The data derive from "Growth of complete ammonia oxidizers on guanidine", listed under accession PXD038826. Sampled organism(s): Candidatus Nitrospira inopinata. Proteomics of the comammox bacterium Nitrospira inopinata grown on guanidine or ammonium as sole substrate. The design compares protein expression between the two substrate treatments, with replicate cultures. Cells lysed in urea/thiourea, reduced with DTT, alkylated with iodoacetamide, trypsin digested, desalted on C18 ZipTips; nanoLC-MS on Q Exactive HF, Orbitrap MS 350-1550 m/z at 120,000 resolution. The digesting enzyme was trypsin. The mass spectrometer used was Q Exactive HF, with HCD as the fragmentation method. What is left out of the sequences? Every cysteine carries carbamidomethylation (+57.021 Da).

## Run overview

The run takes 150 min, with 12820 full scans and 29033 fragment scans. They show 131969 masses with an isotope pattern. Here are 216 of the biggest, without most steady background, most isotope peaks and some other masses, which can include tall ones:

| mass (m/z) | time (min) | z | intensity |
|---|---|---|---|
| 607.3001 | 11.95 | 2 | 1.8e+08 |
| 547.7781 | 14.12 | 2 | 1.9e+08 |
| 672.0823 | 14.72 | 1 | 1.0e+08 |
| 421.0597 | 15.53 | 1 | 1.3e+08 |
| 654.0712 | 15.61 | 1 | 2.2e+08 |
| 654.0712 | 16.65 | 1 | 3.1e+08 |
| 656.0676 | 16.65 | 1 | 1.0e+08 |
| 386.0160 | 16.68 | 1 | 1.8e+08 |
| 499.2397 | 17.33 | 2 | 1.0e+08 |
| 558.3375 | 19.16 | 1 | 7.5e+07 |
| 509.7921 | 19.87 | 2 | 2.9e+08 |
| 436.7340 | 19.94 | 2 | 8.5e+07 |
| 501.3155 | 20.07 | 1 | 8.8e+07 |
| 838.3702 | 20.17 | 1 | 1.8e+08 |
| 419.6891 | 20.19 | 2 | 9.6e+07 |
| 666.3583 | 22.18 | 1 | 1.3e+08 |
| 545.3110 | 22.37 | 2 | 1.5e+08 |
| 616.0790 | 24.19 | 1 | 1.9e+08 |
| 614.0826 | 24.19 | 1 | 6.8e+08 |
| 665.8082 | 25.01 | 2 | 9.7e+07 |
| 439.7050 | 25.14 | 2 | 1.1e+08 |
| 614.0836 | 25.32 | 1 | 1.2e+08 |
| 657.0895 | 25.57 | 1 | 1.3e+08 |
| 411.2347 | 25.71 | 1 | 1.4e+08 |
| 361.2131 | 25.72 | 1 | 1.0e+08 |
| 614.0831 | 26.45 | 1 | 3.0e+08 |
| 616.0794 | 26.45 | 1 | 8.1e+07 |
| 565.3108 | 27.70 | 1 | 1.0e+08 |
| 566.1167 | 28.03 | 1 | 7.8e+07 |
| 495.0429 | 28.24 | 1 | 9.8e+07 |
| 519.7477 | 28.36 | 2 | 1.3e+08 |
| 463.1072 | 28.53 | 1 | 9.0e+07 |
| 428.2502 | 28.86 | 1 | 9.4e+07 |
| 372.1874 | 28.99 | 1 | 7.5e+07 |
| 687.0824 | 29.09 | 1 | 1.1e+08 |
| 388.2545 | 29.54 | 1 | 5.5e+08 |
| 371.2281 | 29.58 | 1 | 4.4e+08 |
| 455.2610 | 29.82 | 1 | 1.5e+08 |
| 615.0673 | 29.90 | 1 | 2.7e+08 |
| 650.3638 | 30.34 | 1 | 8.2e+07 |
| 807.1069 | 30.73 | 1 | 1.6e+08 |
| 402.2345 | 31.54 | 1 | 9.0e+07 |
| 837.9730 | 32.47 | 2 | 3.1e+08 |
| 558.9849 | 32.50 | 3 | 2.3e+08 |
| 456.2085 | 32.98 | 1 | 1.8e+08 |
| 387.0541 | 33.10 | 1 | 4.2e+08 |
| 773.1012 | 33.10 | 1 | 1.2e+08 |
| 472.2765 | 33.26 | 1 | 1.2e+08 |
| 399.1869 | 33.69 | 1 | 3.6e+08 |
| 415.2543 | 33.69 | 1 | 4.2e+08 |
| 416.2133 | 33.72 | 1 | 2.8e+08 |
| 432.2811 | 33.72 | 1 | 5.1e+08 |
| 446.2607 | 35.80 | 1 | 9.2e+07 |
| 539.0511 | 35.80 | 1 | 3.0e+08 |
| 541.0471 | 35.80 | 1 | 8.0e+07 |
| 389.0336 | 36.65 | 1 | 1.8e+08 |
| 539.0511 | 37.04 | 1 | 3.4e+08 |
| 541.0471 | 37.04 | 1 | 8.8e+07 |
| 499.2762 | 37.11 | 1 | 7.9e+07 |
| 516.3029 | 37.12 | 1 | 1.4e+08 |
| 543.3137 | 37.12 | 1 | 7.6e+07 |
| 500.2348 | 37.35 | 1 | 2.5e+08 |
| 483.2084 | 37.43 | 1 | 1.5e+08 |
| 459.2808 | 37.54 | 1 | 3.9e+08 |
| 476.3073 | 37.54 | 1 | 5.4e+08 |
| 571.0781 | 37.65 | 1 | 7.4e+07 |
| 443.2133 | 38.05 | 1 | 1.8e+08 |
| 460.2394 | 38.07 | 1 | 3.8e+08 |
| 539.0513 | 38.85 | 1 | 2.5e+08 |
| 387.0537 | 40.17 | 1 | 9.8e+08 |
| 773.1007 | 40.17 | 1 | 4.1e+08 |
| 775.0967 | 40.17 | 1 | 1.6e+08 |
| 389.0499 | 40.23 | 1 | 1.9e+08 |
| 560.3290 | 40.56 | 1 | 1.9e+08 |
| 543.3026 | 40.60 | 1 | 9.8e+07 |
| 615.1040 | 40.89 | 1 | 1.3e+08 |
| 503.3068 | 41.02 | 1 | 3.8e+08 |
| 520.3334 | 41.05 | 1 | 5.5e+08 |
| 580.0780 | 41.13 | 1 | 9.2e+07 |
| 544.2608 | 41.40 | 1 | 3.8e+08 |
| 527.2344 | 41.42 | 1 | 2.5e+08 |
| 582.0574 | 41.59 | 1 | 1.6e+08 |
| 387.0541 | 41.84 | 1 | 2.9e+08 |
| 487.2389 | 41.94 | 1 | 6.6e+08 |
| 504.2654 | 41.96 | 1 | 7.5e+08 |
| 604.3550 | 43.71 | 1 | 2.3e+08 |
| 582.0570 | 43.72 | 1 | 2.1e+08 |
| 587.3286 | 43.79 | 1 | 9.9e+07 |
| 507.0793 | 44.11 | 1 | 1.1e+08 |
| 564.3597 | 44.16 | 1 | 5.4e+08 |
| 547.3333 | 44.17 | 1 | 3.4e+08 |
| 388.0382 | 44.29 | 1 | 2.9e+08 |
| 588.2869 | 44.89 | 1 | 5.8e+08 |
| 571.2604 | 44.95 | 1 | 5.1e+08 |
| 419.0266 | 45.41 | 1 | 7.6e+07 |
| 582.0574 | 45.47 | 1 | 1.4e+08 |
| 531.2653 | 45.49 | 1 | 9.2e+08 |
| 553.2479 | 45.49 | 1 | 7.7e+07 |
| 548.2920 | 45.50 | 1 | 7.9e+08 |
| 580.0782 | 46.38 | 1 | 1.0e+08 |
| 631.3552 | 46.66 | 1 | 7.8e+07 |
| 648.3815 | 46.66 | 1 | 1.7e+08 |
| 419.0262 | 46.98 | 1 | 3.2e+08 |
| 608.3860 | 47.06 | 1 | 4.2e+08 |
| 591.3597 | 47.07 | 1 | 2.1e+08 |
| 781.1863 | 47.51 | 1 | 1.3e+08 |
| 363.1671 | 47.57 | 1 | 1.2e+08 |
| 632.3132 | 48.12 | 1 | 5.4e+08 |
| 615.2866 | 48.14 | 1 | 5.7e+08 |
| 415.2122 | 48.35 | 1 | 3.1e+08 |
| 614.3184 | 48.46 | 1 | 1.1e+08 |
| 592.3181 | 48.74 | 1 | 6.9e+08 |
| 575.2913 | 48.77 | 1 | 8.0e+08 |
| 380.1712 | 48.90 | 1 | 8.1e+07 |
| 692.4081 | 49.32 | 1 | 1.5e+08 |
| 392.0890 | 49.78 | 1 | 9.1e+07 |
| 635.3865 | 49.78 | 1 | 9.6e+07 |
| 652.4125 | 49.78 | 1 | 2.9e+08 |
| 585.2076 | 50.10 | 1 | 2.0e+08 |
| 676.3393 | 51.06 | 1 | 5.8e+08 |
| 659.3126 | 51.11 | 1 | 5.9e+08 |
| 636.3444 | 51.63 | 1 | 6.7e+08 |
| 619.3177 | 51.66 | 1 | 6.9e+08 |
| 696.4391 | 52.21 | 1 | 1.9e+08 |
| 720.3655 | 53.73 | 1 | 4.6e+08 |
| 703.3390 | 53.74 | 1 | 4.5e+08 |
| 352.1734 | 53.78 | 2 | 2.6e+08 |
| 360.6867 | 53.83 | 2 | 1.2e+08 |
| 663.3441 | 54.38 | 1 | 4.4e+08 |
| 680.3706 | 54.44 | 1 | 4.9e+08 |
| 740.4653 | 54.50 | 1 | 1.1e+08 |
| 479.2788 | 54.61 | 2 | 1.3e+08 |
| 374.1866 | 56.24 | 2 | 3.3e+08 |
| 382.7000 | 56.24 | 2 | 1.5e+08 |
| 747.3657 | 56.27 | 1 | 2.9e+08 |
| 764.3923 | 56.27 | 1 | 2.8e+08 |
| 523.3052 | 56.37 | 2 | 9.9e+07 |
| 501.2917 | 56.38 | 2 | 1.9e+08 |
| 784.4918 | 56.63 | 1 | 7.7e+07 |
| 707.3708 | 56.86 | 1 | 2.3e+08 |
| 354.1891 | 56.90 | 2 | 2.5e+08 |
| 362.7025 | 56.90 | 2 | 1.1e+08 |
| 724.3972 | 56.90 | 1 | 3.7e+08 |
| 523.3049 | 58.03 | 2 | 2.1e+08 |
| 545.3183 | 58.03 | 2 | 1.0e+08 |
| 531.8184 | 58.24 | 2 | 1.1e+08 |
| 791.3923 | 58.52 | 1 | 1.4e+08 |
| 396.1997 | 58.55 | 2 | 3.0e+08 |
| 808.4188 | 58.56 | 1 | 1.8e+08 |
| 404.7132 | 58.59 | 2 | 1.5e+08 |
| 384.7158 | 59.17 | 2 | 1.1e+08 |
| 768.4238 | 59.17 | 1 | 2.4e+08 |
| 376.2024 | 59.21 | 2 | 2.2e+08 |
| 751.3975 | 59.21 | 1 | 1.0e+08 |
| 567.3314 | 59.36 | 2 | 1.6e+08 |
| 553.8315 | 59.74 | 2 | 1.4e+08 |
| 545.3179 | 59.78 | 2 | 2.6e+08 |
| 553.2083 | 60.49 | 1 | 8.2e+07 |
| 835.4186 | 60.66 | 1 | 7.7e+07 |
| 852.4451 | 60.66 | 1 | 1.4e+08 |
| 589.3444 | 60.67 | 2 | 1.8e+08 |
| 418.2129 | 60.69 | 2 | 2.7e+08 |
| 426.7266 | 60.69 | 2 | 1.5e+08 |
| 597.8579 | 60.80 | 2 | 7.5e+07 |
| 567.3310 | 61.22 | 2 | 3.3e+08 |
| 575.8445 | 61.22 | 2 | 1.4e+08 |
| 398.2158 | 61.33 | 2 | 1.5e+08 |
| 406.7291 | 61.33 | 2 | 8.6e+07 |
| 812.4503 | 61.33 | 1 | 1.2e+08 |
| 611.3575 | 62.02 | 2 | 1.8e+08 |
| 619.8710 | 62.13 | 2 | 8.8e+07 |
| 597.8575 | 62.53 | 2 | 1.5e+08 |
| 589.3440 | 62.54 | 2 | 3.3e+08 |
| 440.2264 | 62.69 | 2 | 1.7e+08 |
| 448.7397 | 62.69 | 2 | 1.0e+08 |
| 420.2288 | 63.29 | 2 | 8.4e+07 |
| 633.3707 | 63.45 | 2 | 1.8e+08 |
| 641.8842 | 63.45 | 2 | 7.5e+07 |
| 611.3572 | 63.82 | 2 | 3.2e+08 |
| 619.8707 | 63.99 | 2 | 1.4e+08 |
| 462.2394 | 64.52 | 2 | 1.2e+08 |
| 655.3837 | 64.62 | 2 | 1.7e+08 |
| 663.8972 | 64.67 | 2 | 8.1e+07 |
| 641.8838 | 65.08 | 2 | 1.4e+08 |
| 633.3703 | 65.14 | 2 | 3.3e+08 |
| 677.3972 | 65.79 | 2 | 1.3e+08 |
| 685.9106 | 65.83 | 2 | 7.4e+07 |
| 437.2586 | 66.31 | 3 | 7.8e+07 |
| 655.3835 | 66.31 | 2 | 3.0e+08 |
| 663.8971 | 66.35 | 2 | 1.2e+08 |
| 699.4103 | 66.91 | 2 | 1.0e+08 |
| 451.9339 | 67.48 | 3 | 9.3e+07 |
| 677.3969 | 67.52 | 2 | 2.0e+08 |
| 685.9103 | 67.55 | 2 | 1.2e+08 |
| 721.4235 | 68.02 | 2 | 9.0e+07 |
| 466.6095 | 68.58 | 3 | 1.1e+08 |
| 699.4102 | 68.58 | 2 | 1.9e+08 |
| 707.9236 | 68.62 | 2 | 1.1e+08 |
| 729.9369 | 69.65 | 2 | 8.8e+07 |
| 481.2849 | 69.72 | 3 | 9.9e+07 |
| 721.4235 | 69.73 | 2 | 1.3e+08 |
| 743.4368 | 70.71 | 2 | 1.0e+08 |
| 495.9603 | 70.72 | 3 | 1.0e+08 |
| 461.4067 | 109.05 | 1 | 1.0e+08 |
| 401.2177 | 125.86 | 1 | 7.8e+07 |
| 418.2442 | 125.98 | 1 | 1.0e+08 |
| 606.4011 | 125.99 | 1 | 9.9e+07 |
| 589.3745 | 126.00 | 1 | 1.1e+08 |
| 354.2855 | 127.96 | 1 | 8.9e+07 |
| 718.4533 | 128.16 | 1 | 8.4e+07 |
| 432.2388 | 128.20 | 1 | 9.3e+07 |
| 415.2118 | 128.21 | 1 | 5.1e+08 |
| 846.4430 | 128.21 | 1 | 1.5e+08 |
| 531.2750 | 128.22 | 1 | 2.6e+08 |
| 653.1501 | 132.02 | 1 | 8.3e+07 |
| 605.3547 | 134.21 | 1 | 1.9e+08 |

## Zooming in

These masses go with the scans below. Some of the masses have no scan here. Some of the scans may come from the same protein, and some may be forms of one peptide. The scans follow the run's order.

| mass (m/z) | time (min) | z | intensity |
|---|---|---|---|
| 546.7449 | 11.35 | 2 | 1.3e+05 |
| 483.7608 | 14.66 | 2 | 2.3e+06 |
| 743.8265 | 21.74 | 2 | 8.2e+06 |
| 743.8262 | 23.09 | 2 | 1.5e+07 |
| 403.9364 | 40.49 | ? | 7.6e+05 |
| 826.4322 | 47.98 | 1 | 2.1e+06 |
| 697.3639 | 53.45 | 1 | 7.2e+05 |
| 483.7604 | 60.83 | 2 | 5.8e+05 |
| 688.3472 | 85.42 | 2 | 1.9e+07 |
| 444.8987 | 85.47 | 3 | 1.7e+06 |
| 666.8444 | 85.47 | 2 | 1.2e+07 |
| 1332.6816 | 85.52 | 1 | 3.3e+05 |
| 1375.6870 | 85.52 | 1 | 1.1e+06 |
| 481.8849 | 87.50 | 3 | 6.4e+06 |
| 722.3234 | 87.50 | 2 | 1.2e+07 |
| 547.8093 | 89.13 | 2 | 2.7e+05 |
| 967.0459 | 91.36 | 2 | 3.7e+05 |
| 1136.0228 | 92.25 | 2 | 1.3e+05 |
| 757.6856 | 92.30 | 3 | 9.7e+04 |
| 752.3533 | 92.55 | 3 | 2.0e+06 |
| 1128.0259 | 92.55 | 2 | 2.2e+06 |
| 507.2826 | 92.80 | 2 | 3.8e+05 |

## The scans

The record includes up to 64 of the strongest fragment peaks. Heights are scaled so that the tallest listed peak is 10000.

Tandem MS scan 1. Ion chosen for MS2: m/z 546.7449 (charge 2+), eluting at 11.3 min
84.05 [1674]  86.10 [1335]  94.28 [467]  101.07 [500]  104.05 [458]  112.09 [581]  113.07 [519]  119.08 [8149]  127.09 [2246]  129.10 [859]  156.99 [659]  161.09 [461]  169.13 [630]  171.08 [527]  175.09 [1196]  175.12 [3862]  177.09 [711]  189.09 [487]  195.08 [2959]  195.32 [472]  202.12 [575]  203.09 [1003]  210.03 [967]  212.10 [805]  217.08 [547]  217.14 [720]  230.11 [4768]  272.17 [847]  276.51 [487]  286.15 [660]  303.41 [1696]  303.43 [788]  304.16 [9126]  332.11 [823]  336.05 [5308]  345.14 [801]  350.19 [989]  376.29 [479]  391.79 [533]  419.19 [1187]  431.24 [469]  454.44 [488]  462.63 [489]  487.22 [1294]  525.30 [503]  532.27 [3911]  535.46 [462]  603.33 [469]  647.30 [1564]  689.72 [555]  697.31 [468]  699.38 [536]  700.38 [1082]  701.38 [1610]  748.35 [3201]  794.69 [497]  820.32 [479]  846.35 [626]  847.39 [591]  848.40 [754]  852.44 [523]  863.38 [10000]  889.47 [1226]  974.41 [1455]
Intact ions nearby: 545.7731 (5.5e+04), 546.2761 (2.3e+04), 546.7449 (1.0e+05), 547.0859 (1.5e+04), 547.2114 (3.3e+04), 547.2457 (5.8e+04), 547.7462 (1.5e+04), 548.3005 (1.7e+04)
Interpretation: TQDTDLDER (0.99)
Protein: Putative agmatinase 2 (speB, A0A0S4KUT0, Candidatus Nitrospira)
Peak labels:
84.05  immonium E-18
86.10  immonium L/I
101.07  immonium Q
112.09  immonium R-17
175.12  y1
189.09  int. DT-28
202.12  a2
212.10  b2-18
217.08  int. DT
230.11  b2
286.15  y2-18
304.16  y2
332.11  int. DTD
345.14  b3
419.19  y3
487.22  y8-18^2
532.27  y4
647.30  y5
748.35  y6
846.35  y7-17
863.38  y7
974.41  y8-17

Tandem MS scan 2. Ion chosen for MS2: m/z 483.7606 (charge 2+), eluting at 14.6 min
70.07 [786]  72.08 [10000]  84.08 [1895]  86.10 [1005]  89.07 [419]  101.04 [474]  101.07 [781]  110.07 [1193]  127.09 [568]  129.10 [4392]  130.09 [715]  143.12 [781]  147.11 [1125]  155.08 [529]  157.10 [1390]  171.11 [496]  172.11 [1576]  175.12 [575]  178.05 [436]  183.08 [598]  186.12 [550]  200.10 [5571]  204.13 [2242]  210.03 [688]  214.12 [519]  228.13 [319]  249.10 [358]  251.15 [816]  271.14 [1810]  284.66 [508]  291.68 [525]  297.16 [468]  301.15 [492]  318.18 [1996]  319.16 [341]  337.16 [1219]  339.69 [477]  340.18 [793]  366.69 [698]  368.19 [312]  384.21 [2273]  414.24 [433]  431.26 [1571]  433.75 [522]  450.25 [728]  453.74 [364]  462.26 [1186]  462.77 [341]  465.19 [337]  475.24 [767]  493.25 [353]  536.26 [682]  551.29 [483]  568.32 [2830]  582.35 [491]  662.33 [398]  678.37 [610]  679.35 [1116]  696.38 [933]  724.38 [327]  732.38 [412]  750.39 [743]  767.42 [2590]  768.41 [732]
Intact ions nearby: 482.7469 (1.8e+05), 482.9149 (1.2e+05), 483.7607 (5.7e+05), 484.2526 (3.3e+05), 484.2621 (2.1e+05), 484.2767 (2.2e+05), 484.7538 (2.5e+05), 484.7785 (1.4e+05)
Interpretation: (+43.01)-GVAQHLNGK (0.90)
Protein: Putative agmatinase 2 (speB, A0A0S4KUT0, Candidatus Nitrospira)
Peak labels:
72.08  immonium V
84.08  immonium K-17
86.10  immonium L/I
101.04  b1
101.07  immonium Q
110.07  immonium H
129.10  y1-18
130.09  y1-17
143.12  int. VA-28
147.11  y1
171.11  int. VA
172.11  a2
186.12  y2-18
200.10  b2
204.13  y2
228.13  int. LN
251.15  int. HL
271.14  b3
284.66  y5^2
301.15  y3-17
318.18  y3
337.16  int. AQH
340.18  y6-17^2
384.21  y7^2
414.24  y4-17
431.26  y4
433.75  y8^2
450.25  int. AQHL
475.24  precursor-17^2
493.25  int. QHLN
536.26  b5
551.29  y5-17
568.32  y5
679.35  y6-17
696.38  y6
750.39  y7-17
767.42  y7

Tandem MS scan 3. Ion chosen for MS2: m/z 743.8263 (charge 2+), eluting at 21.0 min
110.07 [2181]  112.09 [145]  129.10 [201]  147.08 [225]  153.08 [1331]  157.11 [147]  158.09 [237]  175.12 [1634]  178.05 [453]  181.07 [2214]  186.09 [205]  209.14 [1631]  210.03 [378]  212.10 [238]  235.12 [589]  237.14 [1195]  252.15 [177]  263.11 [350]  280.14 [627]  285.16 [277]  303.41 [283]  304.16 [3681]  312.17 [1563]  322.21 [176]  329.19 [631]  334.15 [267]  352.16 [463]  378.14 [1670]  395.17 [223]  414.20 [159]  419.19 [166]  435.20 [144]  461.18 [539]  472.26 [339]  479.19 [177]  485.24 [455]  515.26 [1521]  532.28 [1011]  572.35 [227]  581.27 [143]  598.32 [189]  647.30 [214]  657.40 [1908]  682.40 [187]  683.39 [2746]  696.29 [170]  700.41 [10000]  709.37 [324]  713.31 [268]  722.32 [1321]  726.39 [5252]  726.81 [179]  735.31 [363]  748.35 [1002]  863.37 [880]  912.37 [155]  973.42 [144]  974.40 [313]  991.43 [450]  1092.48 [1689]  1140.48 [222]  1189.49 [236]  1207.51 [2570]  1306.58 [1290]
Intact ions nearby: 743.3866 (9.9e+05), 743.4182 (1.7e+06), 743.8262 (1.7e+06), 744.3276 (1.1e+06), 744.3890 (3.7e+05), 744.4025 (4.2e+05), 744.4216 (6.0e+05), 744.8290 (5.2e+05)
Relative to scan 1, this peptide measures about 394.16 Da heavier. The peaks in common include scan 1's y1, y2, y3, y4, y5, y6 and y7.
Interpretation: (+43.01)-HVDTQDTDLDER (0.90)
Protein: Putative agmatinase 2 (speB, A0A0S4KUT0, Candidatus Nitrospira)
Peak labels:
110.07  immonium H
112.09  immonium R-17
153.08  a1
157.11  y1-18
158.09  y1-17
175.12  y1
181.07  b1
252.15  a2
280.14  b2
304.16  y2
395.17  b3
419.19  y3
532.28  y4
647.30  y5
735.31  precursor-17^2
748.35  y6
863.37  y7
973.42  y8-18
974.40  y8-17
991.43  y8
1092.48  y9
1189.49  y10-18
1207.51  y10
1306.58  y11

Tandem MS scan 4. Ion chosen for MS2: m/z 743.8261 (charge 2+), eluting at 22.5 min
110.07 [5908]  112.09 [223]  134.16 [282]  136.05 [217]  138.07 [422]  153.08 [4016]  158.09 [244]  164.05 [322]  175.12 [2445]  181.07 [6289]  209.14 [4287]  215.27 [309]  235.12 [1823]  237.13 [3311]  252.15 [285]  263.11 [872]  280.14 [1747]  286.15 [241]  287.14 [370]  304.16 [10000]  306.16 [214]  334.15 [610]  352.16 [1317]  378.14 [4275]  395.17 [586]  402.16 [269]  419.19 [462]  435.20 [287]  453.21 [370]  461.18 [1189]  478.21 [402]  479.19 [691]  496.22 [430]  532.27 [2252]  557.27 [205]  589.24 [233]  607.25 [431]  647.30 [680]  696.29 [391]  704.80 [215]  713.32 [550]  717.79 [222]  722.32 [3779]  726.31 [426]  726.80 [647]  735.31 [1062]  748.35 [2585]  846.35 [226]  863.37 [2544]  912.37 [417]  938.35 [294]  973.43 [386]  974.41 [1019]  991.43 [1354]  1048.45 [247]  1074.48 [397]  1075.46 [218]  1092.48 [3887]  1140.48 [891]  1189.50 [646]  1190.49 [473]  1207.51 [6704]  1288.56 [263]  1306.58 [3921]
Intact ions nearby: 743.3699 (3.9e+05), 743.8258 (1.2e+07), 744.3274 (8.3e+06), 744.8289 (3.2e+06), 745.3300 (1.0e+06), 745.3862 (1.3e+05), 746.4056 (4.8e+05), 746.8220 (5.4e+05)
Same precursor as scan 3, but 2 min later. The peaks in common include scan 3's y4, y5, y6, y7, y8, y9, y10 and y11.
Interpretation: (+43.01)-HVDTQDTDLDER (0.90)
Protein: Putative agmatinase 2 (speB, A0A0S4KUT0, Candidatus Nitrospira)
Peak labels:
110.07  immonium H
112.09  immonium R-17
153.08  a1
158.09  y1-17
175.12  y1
181.07  b1
252.15  a2
280.14  b2
286.15  y2-18
287.14  y2-17
304.16  y2
395.17  b3
402.16  y3-17
419.19  y3
478.21  b4-18
496.22  b4
532.27  y4
607.25  b5-17
647.30  y5
735.31  precursor-17^2
748.35  y6
846.35  y7-17
863.37  y7
938.35  b8-17
973.43  y8-18
974.41  y8-17
991.43  y8
1074.48  y9-18
1075.46  y9-17
1092.48  y9
1189.50  y10-18
1190.49  y10-17
1207.51  y10
1288.56  y11-18
1306.58  y11

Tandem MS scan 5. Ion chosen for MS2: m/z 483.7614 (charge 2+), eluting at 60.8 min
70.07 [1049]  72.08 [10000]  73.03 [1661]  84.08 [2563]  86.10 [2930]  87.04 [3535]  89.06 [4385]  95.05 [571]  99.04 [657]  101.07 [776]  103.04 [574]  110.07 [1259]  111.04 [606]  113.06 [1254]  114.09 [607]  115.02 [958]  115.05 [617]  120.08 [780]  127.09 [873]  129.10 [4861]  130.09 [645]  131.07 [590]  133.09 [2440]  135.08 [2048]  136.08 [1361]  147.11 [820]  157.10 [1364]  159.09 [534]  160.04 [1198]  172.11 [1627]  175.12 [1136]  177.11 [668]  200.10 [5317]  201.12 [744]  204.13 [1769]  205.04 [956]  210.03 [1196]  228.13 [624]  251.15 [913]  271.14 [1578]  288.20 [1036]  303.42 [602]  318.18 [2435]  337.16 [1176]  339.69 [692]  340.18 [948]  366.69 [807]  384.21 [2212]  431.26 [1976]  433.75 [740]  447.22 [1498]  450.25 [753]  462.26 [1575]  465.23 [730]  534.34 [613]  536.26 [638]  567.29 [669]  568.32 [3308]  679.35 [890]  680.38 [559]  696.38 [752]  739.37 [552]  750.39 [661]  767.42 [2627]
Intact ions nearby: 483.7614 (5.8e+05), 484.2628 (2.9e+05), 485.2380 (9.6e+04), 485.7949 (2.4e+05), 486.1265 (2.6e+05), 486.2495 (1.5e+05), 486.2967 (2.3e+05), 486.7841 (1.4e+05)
Same precursor as scan 2, but 46 min later. Recurring here: that scan's y2, y3, y4, y5, y6, y7, y7^2 and y8^2.
Interpretation: (+43.01)-GVAQHLNGK (0.85)
Protein: Putative agmatinase 2 (speB, A0A0S4KUT0, Candidatus Nitrospira)
Peak labels:
72.08  immonium V
84.08  immonium K-17
86.10  immonium L/I
101.07  immonium Q
110.07  immonium H
129.10  y1-18
130.09  y1-17
147.11  y1
172.11  a2
200.10  b2
204.13  y2
228.13  int. LN
251.15  int. HL
271.14  b3
318.18  y3
337.16  int. AQH
340.18  y6-17^2
384.21  y7^2
431.26  y4
433.75  y8^2
450.25  int. AQHL
536.26  b5
568.32  y5
679.35  y6-17
696.38  y6
750.39  y7-17
767.42  y7

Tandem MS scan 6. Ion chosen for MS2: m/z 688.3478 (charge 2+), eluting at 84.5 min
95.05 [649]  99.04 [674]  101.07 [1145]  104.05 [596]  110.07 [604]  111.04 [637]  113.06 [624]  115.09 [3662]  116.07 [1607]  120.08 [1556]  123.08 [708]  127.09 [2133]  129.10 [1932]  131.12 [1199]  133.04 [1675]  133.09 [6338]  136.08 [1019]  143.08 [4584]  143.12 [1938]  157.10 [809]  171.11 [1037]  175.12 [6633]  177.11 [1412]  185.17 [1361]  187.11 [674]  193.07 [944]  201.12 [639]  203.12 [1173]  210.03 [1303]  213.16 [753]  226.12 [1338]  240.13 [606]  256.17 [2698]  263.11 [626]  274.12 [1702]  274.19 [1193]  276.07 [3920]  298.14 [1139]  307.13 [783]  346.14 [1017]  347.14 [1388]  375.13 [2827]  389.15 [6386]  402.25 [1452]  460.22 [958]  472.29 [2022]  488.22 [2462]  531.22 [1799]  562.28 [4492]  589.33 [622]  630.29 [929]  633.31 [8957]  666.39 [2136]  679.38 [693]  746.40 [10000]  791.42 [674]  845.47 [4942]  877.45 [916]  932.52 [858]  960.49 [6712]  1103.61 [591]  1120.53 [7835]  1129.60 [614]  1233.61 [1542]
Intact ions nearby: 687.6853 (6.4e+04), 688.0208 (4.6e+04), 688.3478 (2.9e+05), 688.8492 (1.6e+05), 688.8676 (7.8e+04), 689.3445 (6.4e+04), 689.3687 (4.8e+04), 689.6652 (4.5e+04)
Interpretation: (+43.01)-VICDVLACQVR (0.90)
Protein: Putative agmatinase 2 (speB, A0A0S4KUT0, Candidatus Nitrospira)
Peak labels:
101.07  immonium Q
115.09  a1
133.04  immonium C(cam)
143.08  b1
175.12  y1
185.17  int. VL-28
213.16  int. VL
256.17  b2
274.12  int. IC
274.19  y2
276.07  int. CD
375.13  int. CDV
389.15  int. ICD
402.25  y3
488.22  int. ICDV
531.22  b4
562.28  y4
630.29  b5
633.31  y5
746.40  y6
845.47  y7
960.49  y8
1120.53  y9
1233.61  y10

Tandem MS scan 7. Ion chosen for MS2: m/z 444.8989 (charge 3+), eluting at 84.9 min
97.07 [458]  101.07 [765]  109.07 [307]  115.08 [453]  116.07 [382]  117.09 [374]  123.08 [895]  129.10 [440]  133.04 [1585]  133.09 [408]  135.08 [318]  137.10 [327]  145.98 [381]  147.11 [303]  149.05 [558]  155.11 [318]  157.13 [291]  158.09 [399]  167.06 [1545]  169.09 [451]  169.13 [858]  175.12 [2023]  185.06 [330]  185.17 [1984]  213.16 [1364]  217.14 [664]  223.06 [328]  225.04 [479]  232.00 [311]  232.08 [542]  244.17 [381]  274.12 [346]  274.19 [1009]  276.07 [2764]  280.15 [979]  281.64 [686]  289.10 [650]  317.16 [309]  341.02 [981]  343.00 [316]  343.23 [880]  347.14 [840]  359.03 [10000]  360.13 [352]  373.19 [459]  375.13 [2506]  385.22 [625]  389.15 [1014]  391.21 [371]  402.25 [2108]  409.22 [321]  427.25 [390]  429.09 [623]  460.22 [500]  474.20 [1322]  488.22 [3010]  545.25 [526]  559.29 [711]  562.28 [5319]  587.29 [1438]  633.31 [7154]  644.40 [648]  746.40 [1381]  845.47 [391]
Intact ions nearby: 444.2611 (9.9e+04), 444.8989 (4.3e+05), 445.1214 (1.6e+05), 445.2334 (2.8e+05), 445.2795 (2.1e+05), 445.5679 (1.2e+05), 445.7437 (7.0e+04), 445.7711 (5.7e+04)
Against scan 6, the neutral mass is about 43.01 Da lighter. Shared peaks include scan 6's y1, y2, y3, y4, y5, y6 and y7. Moved by the same mass: that scan's b2 to 213.16, b4 to 488.22, b5 to 587.29.
Interpretation: VICDVLACQVR (0.99)
Protein: Putative agmatinase 2 (speB, A0A0S4KUT0, Candidatus Nitrospira)
Peak labels:
101.07  immonium Q
133.04  immonium C(cam)
158.09  y1-17
175.12  y1
185.17  a2
213.16  b2
232.08  int. AC
274.12  int. IC
274.19  y2
276.07  int. CD
281.64  y4^2
289.10  int. CQ
317.16  y5^2
360.13  int. ACQ
373.19  b3
375.13  int. CDV
385.22  y3-17
389.15  int. ICD
402.25  y3
460.22  a4
488.22  b4
545.25  y4-17
559.29  a5
562.28  y4
587.29  b5
633.31  y5
746.40  y6
845.47  y7

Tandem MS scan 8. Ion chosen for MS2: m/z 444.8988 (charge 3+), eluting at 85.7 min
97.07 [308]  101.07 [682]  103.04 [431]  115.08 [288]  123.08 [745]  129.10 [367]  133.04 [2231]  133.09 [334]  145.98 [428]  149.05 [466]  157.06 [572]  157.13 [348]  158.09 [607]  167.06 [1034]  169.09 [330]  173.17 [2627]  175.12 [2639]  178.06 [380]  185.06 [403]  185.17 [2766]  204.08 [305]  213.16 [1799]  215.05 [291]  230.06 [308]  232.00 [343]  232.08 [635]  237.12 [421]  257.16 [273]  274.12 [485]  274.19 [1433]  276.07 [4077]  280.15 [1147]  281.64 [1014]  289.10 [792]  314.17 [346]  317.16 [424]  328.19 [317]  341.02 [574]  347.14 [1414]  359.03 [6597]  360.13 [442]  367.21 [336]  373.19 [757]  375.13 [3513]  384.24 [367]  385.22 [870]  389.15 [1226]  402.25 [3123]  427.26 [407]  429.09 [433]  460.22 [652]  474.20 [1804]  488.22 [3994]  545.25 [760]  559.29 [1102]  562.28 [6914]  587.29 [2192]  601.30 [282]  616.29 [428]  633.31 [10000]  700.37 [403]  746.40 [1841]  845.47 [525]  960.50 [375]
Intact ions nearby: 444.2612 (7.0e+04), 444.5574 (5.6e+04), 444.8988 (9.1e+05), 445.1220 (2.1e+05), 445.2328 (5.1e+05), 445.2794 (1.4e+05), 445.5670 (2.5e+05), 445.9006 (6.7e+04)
The same precursor as scan 7. Shared peaks include scan 7's y2, y3, y4, y4^2, y5, y5^2, y6 and y7.
Interpretation: VICDVLACQVR (0.99)
Protein: Putative agmatinase 2 (speB, A0A0S4KUT0, Candidatus Nitrospira)
Peak labels:
101.07  immonium Q
133.04  immonium C(cam)
158.09  y1-17
175.12  y1
185.17  a2
204.08  int. AC-28
213.16  b2
232.08  int. AC
257.16  y2-17
274.12  int. IC
274.19  y2
276.07  int. CD
281.64  y4^2
289.10  int. CQ
317.16  y5^2
328.19  int. DVL
360.13  int. ACQ
373.19  b3
375.13  int. CDV
384.24  y3-18
385.22  y3-17
389.15  int. ICD
402.25  y3
460.22  a4
488.22  b4
545.25  y4-17
559.29  a5
562.28  y4
587.29  b5
616.29  y5-17
633.31  y5
700.37  b6
746.40  y6
845.47  y7
960.50  y8

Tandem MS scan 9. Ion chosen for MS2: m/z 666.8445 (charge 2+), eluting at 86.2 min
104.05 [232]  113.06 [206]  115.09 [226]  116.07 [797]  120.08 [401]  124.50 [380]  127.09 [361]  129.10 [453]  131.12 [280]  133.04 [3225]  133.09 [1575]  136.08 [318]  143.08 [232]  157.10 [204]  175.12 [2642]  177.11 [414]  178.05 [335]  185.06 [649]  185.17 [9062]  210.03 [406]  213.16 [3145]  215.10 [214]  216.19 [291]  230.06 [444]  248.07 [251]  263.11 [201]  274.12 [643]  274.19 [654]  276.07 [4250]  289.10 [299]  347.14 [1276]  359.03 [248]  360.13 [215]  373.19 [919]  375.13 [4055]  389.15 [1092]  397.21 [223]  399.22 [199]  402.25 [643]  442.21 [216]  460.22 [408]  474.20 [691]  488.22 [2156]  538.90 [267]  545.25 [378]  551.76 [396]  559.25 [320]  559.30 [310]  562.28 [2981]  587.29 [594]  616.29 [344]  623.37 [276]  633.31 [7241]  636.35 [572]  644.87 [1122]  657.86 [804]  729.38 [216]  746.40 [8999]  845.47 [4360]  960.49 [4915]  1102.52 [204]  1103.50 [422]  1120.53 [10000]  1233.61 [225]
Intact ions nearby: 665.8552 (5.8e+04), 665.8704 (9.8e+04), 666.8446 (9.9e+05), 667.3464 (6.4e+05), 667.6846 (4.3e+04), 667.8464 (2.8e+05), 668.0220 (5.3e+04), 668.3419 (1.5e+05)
The same neutral mass as scan 8, at another charge and at about the same time. Shared peaks include that scan's y1, y2, y3, y4, y5, y6, y7 and y8.
Interpretation: VICDVLACQVR (0.99)
Protein: Putative agmatinase 2 (speB, A0A0S4KUT0, Candidatus Nitrospira)
Peak labels:
133.04  immonium C(cam)
175.12  y1
185.17  a2
213.16  b2
215.10  int. DV
248.07  int. CD-28
274.12  int. IC
274.19  y2
276.07  int. CD
289.10  int. CQ
360.13  int. ACQ
373.19  b3
375.13  int. CDV
389.15  int. ICD
399.22  int. DVLA
402.25  y3
460.22  a4
488.22  b4
545.25  y4-17
551.76  y9-18^2
562.28  y4
587.29  b5
616.29  y5-17
633.31  y5
729.38  y6-17
746.40  y6
845.47  y7
960.49  y8
1102.52  y9-18
1103.50  y9-17
1120.53  y9
1233.61  y10

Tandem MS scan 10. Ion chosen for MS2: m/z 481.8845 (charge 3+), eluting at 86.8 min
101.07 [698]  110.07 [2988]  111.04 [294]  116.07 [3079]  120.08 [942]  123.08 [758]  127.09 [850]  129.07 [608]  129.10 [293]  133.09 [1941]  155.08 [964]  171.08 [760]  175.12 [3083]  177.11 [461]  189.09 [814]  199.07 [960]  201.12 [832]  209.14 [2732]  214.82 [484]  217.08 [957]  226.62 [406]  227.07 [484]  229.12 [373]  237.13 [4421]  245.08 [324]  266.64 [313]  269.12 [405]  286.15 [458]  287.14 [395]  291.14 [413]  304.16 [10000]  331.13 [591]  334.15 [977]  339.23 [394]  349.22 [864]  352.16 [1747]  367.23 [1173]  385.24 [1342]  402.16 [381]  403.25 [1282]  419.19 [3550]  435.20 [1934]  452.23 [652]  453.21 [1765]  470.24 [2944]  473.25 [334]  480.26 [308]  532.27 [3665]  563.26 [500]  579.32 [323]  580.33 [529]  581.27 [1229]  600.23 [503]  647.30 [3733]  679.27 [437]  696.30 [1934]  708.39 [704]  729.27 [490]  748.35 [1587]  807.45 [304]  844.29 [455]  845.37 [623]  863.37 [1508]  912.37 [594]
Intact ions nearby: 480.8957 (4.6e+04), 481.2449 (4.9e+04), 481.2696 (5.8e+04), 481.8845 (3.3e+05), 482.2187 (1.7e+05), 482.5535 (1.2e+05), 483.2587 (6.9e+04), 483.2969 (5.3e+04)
Compared with scan 4, this peptide measures about 43.01 Da lighter. Shared peaks include scan 4's y1, y2, y3, y4, y5, y6 and y7. Moved by the same mass: scan 4's b2 to 237.13, b3 to 352.16, b4 to 453.21.
Interpretation: HVDTQDTDLDER (0.99)
Protein: Putative agmatinase 2 (speB, A0A0S4KUT0, Candidatus Nitrospira)
Peak labels:
101.07  immonium Q
110.07  immonium H
175.12  y1
189.09  int. DT-28
199.07  int. DT-18
201.12  int. DL-28
209.14  a2
217.08  int. DT
227.07  int. DE-18
229.12  int. DL
237.13  b2
245.08  int. DE
266.64  y4^2
286.15  y2-18
287.14  y2-17
291.14  b5^2
304.16  y2
334.15  b3-18
352.16  b3
402.16  y3-17
419.19  y3
435.20  b4-18
453.21  b4
532.27  y4
563.26  b5-18
581.27  b5
647.30  y5
679.27  b6-17
696.30  b6
748.35  y6
845.37  y7-18
863.37  y7
912.37  b8

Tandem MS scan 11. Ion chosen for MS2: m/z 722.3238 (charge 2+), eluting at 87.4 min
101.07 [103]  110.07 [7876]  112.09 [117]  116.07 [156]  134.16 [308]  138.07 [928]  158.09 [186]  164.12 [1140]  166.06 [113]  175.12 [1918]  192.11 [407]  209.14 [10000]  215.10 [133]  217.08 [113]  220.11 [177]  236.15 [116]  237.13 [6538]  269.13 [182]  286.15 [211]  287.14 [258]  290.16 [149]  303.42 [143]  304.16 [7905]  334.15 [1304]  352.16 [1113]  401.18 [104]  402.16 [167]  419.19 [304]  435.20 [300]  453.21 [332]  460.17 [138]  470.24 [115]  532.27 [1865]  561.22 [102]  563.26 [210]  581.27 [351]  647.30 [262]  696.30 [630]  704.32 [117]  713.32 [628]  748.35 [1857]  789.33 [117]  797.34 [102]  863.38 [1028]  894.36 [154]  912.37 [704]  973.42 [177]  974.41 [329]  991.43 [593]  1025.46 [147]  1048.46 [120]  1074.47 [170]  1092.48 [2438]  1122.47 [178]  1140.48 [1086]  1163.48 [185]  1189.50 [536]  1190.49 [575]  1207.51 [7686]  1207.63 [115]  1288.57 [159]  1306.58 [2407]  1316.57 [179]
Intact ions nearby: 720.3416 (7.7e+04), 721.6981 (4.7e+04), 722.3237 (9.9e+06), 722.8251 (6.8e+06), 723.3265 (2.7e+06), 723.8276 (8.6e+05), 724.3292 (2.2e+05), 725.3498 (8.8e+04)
The same neutral mass as scan 10, at another charge. Recurring here: scan 10's b8, y1, y2, y3, y4, y5, y6 and y7.
Interpretation: HVDTQDTDLDER (0.99)
Protein: Putative agmatinase 2 (speB, A0A0S4KUT0, Candidatus Nitrospira)
Peak labels:
101.07  immonium Q
110.07  immonium H
112.09  immonium R-17
158.09  y1-17
175.12  y1
209.14  a2
215.10  int. VD
217.08  int. DT
237.13  b2
286.15  y2-18
287.14  y2-17
304.16  y2
334.15  b3-18
352.16  b3
401.18  y3-18
402.16  y3-17
419.19  y3
435.20  b4-18
453.21  b4
460.17  int. DTQD
532.27  y4
563.26  b5-18
581.27  b5
647.30  y5
696.30  b6
713.32  precursor-18^2
748.35  y6
797.34  b7
863.38  y7
894.36  b8-18
912.37  b8
973.42  y8-18
974.41  y8-17
991.43  y8
1025.46  b9
1074.47  y9-18
1092.48  y9
1122.47  b10-18
1140.48  b10
1189.50  y10-18
1190.49  y10-17
1207.51  y10
1288.57  y11-18
1306.58  y11

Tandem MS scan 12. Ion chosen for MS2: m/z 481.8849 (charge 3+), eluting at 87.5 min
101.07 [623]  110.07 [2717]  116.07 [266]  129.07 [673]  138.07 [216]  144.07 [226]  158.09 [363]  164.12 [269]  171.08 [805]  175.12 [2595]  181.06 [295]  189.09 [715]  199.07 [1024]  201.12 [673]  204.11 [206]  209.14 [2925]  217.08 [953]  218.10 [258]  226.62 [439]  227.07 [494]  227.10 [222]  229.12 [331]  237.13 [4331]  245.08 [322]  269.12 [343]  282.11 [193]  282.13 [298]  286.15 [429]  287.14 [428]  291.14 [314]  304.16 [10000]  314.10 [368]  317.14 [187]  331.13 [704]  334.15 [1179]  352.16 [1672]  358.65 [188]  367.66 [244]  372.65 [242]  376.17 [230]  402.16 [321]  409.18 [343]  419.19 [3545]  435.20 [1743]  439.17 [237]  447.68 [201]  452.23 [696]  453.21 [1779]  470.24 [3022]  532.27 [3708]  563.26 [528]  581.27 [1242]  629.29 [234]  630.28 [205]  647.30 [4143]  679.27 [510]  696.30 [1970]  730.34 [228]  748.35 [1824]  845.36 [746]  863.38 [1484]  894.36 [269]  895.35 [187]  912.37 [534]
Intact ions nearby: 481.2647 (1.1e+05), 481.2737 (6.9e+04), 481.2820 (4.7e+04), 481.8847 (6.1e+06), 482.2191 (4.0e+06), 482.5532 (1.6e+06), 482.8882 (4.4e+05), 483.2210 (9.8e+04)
Same neutral mass as scan 11, at another charge and at about the same time. The peaks in common include scan 11's b8, y1, y2, y3, y4, y5, y6 and y7.
Interpretation: HVDTQDTDLDER (0.99)
Protein: Putative agmatinase 2 (speB, A0A0S4KUT0, Candidatus Nitrospira)
Peak labels:
101.07  immonium Q
110.07  immonium H
158.09  y1-17
175.12  y1
189.09  int. DT-28
199.07  int. DT-18
201.12  int. DL-28
209.14  a2
217.08  int. DT
218.10  b4-18^2
227.07  int. DE-18
229.12  int. DL
237.13  b2
245.08  int. DE
282.13  b5-18^2
286.15  y2-18
287.14  y2-17
291.14  b5^2
304.16  y2
334.15  b3-18
352.16  b3
402.16  y3-17
419.19  y3
435.20  b4-18
447.68  b8-18^2
453.21  b4
532.27  y4
563.26  b5-18
581.27  b5
629.29  y5-18
630.28  y5-17
647.30  y5
679.27  b6-17
696.30  b6
730.34  y6-18
748.35  y6
845.36  y7-18
863.38  y7
894.36  b8-18
895.35  b8-17
912.37  b8

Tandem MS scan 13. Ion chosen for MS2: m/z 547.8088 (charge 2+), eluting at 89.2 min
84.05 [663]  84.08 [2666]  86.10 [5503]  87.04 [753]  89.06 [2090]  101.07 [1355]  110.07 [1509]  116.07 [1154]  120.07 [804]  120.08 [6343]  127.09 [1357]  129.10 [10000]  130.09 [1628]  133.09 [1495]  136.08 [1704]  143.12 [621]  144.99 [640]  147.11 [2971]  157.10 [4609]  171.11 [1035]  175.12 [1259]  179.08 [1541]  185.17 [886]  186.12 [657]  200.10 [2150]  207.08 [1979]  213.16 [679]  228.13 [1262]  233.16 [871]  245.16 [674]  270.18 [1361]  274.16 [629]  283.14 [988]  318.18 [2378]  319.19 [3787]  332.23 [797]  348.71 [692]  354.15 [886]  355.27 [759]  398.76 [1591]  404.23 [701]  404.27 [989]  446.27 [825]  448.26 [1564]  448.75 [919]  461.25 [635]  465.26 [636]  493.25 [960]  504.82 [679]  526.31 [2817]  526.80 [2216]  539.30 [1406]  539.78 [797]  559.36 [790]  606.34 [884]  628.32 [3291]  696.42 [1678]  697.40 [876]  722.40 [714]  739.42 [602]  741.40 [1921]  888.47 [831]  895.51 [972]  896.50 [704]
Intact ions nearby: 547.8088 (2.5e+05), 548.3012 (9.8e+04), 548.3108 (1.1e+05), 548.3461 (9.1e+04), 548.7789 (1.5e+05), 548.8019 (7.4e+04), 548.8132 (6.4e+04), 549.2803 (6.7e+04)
Interpretation: unidentified

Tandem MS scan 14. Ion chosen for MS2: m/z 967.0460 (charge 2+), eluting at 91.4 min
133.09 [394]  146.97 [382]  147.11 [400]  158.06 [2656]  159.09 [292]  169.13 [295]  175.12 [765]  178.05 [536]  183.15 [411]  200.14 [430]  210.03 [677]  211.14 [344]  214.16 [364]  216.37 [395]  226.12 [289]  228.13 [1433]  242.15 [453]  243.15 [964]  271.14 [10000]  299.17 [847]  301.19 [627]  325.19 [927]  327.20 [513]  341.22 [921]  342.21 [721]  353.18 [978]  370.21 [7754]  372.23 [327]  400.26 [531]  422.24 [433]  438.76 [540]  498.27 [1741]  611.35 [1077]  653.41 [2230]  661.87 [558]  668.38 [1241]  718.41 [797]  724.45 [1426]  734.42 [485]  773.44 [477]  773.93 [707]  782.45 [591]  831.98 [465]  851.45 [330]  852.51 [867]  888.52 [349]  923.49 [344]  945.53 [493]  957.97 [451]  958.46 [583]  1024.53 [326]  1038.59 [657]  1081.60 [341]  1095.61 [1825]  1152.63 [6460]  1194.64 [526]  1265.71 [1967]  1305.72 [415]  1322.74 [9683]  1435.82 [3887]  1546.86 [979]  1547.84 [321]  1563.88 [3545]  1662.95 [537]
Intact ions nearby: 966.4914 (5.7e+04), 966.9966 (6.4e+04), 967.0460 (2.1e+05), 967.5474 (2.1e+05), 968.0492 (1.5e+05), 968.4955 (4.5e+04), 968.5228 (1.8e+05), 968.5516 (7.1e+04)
Interpretation: (+43.01)-NLVQIGIGGWQAPRPGVK (0.90)
Protein: Putative agmatinase 2 (speB, A0A0S4KUT0, Candidatus Nitrospira)
Peak labels:
147.11  y1
158.06  b1
159.09  immonium W
200.14  int. VQ-28
214.16  int. QI-28
228.13  int. VQ
242.15  int. QI
243.15  a2
271.14  b2
299.17  int. QIG
341.22  int. LVQ
342.21  a3
353.18  b3-17
370.21  b3
400.26  y4
498.27  b4
611.35  b5
653.41  y6
661.87  y13^2
668.38  b6
718.41  y14^2
724.45  y7
773.93  y15-17^2
782.45  y15^2
831.98  y16^2
852.51  y8
888.52  y17^2
1038.59  y9
1095.61  y10
1152.63  y11
1265.71  y12
1305.72  y13-17
1322.74  y13
1435.82  y14
1546.86  y15-17
1563.88  y15
1662.95  y16

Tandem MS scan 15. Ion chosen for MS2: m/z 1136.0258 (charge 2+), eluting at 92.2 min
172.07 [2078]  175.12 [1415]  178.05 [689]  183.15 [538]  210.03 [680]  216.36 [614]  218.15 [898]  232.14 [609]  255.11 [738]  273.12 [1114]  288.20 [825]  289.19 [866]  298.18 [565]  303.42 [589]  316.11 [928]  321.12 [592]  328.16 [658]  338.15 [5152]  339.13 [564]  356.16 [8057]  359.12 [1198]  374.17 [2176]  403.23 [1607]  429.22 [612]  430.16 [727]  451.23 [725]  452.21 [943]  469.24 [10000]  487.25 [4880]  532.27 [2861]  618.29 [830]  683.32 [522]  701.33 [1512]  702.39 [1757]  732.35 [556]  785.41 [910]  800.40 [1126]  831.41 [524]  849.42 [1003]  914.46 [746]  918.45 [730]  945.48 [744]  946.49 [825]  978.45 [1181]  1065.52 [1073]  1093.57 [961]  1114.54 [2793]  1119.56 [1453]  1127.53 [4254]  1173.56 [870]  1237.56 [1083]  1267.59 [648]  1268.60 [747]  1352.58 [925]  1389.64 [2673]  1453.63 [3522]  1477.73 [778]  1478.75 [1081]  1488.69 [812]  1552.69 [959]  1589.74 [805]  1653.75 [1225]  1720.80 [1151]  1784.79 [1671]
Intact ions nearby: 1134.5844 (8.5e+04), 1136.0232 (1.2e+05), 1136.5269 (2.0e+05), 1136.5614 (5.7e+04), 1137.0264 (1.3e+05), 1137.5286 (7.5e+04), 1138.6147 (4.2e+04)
Interpretation: (+43.01)-QTTIMTVTDCVEM(+15.99)GIENAAK (0.90)
Protein: Putative agmatinase 2 (speB, A0A0S4KUT0, Candidatus Nitrospira)
Peak labels:
172.07  b1
218.15  y2
255.11  b2-18
273.12  b2
289.19  y3
356.16  b3-18
374.17  b3
403.23  y4
469.24  b4-18
487.25  b4
532.27  y5
618.29  b5
701.33  b6-18
702.39  y7
785.41  y8-64
800.40  b7-18
849.42  y8
914.46  y9-64
978.45  y9
1173.56  y11-64
1237.56  y11
1352.58  y12
1389.64  y13-64
1453.63  y13
1552.69  y14
1589.74  y15-64
1653.75  y15
1720.80  y16-64
1784.79  y16

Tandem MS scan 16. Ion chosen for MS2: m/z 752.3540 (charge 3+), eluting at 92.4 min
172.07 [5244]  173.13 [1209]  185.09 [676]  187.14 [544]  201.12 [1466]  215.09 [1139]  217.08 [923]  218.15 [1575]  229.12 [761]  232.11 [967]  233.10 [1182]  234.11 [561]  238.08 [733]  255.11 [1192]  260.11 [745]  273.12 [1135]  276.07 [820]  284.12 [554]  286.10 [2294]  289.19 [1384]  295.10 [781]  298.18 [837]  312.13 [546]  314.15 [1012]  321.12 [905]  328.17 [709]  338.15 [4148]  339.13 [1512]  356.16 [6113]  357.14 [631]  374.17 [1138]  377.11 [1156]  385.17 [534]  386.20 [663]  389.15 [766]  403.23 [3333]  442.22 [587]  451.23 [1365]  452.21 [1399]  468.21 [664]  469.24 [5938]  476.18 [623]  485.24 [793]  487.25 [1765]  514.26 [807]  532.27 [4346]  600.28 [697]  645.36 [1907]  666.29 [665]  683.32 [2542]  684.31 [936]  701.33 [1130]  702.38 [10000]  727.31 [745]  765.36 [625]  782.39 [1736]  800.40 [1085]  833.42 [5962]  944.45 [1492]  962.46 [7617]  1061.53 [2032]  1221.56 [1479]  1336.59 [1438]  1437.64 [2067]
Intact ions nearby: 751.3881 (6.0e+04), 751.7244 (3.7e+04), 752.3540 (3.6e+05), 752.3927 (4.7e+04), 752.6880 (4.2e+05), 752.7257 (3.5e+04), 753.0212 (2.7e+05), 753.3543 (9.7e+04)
Against scan 15, this peptide measures about 16.00 Da lighter. Shared peaks include that scan's b2, b3, b4, y2, y3, y4, y5 and y7. Shifted by that mass: that scan's y8 to 833.42, y9 to 962.46, y11 to 1221.56, y12 to 1336.59, y13 to 1437.64.
Interpretation: (+43.01)-QTTIMTVTDCVEMGIENAAK (0.90)
Protein: Putative agmatinase 2 (speB, A0A0S4KUT0, Candidatus Nitrospira)
Peak labels:
172.07  b1
201.12  y2-17
215.09  int. MT-18
217.08  int. TD
218.15  y2
229.12  int. VE
232.11  int. CV-28
233.10  int. MT
255.11  b2-18
260.11  int. CV
273.12  b2
276.07  int. DC
289.19  y3
356.16  b3-18
357.14  b3-17
374.17  b3
377.11  int. TDC
386.20  y4-17
389.15  int. CVE
403.23  y4
469.24  b4-18
476.18  int. VTDC
487.25  b4
514.26  y5-18
532.27  y5
600.28  b5-18
645.36  y6
701.33  b6-18
702.38  y7
800.40  b7-18
833.42  y8
944.45  y9-18
962.46  y9
1061.53  y10
1221.56  y11
1336.59  y12
1437.64  y13

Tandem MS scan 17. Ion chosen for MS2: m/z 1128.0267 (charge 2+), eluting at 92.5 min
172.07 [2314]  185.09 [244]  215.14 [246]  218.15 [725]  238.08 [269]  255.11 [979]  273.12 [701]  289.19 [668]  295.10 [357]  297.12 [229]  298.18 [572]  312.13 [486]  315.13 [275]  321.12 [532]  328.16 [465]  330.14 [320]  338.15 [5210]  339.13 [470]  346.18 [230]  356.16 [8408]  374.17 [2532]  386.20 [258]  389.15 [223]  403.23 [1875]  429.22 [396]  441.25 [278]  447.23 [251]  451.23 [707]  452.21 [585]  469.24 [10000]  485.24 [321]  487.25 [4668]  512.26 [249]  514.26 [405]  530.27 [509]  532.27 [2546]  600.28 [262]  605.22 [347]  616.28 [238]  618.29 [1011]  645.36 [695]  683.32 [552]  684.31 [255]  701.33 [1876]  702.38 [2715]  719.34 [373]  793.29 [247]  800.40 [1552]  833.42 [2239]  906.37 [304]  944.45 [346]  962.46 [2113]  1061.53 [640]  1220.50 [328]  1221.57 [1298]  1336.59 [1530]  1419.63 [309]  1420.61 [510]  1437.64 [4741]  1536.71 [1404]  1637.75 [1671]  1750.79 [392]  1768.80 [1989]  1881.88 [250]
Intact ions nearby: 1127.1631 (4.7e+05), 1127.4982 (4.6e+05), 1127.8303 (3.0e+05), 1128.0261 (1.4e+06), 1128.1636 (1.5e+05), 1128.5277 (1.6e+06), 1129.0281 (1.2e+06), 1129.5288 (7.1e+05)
Same neutral mass as scan 16, in a different charge state and at about the same time. Recurring here: that scan's y6, y7, y8, y9, y10, y11, y12 and y13.
Interpretation: (+43.01)-QTTIMTVTDCVEMGIENAAK (0.90)
Protein: Putative agmatinase 2 (speB, A0A0S4KUT0, Candidatus Nitrospira)
Peak labels:
172.07  b1
215.14  int. TI
218.15  y2
255.11  b2-18
273.12  b2
289.19  y3
297.12  int. ENA-18
315.13  int. ENA
346.18  int. TIM
356.16  b3-18
374.17  b3
386.20  y4-17
389.15  int. CVE
403.23  y4
447.23  int. TTIM
469.24  b4-18
487.25  b4
514.26  y5-18
532.27  y5
600.28  b5-18
618.29  b5
645.36  y6
701.33  b6-18
702.38  y7
719.34  b6
800.40  b7-18
833.42  y8
944.45  y9-18
962.46  y9
1061.53  y10
1221.57  y11
1336.59  y12
1419.63  y13-18
1420.61  y13-17
1437.64  y13
1536.71  y14
1637.75  y15
1750.79  y16-18
1768.80  y16
1881.88  y17

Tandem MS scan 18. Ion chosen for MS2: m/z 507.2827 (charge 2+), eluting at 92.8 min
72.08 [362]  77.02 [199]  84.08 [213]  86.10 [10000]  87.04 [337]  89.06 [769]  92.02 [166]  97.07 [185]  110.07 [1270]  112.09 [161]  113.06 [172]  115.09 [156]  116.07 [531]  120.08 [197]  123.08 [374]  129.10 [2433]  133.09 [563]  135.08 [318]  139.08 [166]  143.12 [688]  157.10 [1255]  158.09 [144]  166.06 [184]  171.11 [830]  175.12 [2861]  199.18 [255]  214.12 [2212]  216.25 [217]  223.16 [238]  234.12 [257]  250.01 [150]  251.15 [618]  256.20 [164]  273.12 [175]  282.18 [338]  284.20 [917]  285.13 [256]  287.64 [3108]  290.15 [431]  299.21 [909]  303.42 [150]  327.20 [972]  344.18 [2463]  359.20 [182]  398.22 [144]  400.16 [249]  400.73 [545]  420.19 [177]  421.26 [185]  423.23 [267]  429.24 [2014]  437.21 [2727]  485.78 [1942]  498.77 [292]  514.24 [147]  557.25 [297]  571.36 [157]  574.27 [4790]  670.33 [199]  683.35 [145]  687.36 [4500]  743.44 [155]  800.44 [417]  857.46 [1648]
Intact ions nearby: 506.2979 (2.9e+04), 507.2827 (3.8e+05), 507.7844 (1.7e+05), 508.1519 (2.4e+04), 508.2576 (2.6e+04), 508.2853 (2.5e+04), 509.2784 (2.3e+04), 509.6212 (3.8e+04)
Interpretation: (+43.01)-LGILHFDR (0.90)
Protein: Putative agmatinase 2 (speB, A0A0S4KUT0, Candidatus Nitrospira)
Peak labels:
86.10  immonium L/I
110.07  immonium H
112.09  immonium R-17
120.08  immonium F
129.10  a1
143.12  int. GI-28
157.10  b1
158.09  y1-17
171.11  int. GI
175.12  y1
214.12  b2
223.16  int. LH-28
251.15  int. LH
273.12  y2-17
284.20  int. GIL
285.13  int. HF
287.64  y4^2
290.15  y2
299.21  a3
327.20  b3
344.18  y5^2
398.22  int. LHF
400.16  int. HFD
400.73  y6^2
420.19  y3-17
421.26  int. GILH
429.24  y7^2
437.21  y3
498.77  precursor-17^2
557.25  y4-17
574.27  y4
670.33  y5-17
687.36  y5
800.44  y6
857.46  y7

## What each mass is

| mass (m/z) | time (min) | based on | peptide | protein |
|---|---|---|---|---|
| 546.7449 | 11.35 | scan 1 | TQDTDLDER | speB |
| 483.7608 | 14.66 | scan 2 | (+43.01)-GVAQHLNGK | speB |
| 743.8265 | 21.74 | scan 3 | (+43.01)-HVDTQDTDLDER | speB |
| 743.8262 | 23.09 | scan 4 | (+43.01)-HVDTQDTDLDER | speB |
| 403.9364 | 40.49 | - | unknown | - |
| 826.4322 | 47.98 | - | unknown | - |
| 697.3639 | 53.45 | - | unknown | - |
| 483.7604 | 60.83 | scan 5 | (+43.01)-GVAQHLNGK | speB |
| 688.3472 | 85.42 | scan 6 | (+43.01)-VICDVLACQVR | speB |
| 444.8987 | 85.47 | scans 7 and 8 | VICDVLACQVR | speB |
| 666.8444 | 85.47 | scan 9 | VICDVLACQVR | speB |
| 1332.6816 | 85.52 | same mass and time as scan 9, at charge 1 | VICDVLACQVR | speB |
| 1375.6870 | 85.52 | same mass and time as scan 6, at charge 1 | (+43.01)-VICDVLACQVR | speB |
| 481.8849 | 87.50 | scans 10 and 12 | HVDTQDTDLDER | speB |
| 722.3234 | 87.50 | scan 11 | HVDTQDTDLDER | speB |
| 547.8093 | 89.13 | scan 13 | unknown | - |
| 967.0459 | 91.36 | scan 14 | (+43.01)-NLVQIGIGGWQAPRPGVK | speB |
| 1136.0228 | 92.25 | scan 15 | (+43.01)-QTTIMTVTDCVEM(+15.99)GIENAAK | speB |
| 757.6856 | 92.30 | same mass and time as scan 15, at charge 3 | (+43.01)-QTTIMTVTDCVEM(+15.99)GIENAAK | speB |
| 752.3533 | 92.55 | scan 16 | (+43.01)-QTTIMTVTDCVEMGIENAAK | speB |
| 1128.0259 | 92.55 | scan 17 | (+43.01)-QTTIMTVTDCVEMGIENAAK | speB |
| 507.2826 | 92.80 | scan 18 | (+43.01)-LGILHFDR | speB |

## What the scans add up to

- Scans 1, 2, 3, 4, 5, 6, 7, 8, 9, 10, 11, 12, 14, 15, 16, 17 and 18: 7 peptides of Putative agmatinase 2 (speB, A0A0S4KUT0, Candidatus Nitrospira). These scans cover residues 191-199, 201-220, 239-256, 262-281 and 362-372 of its 382 residues.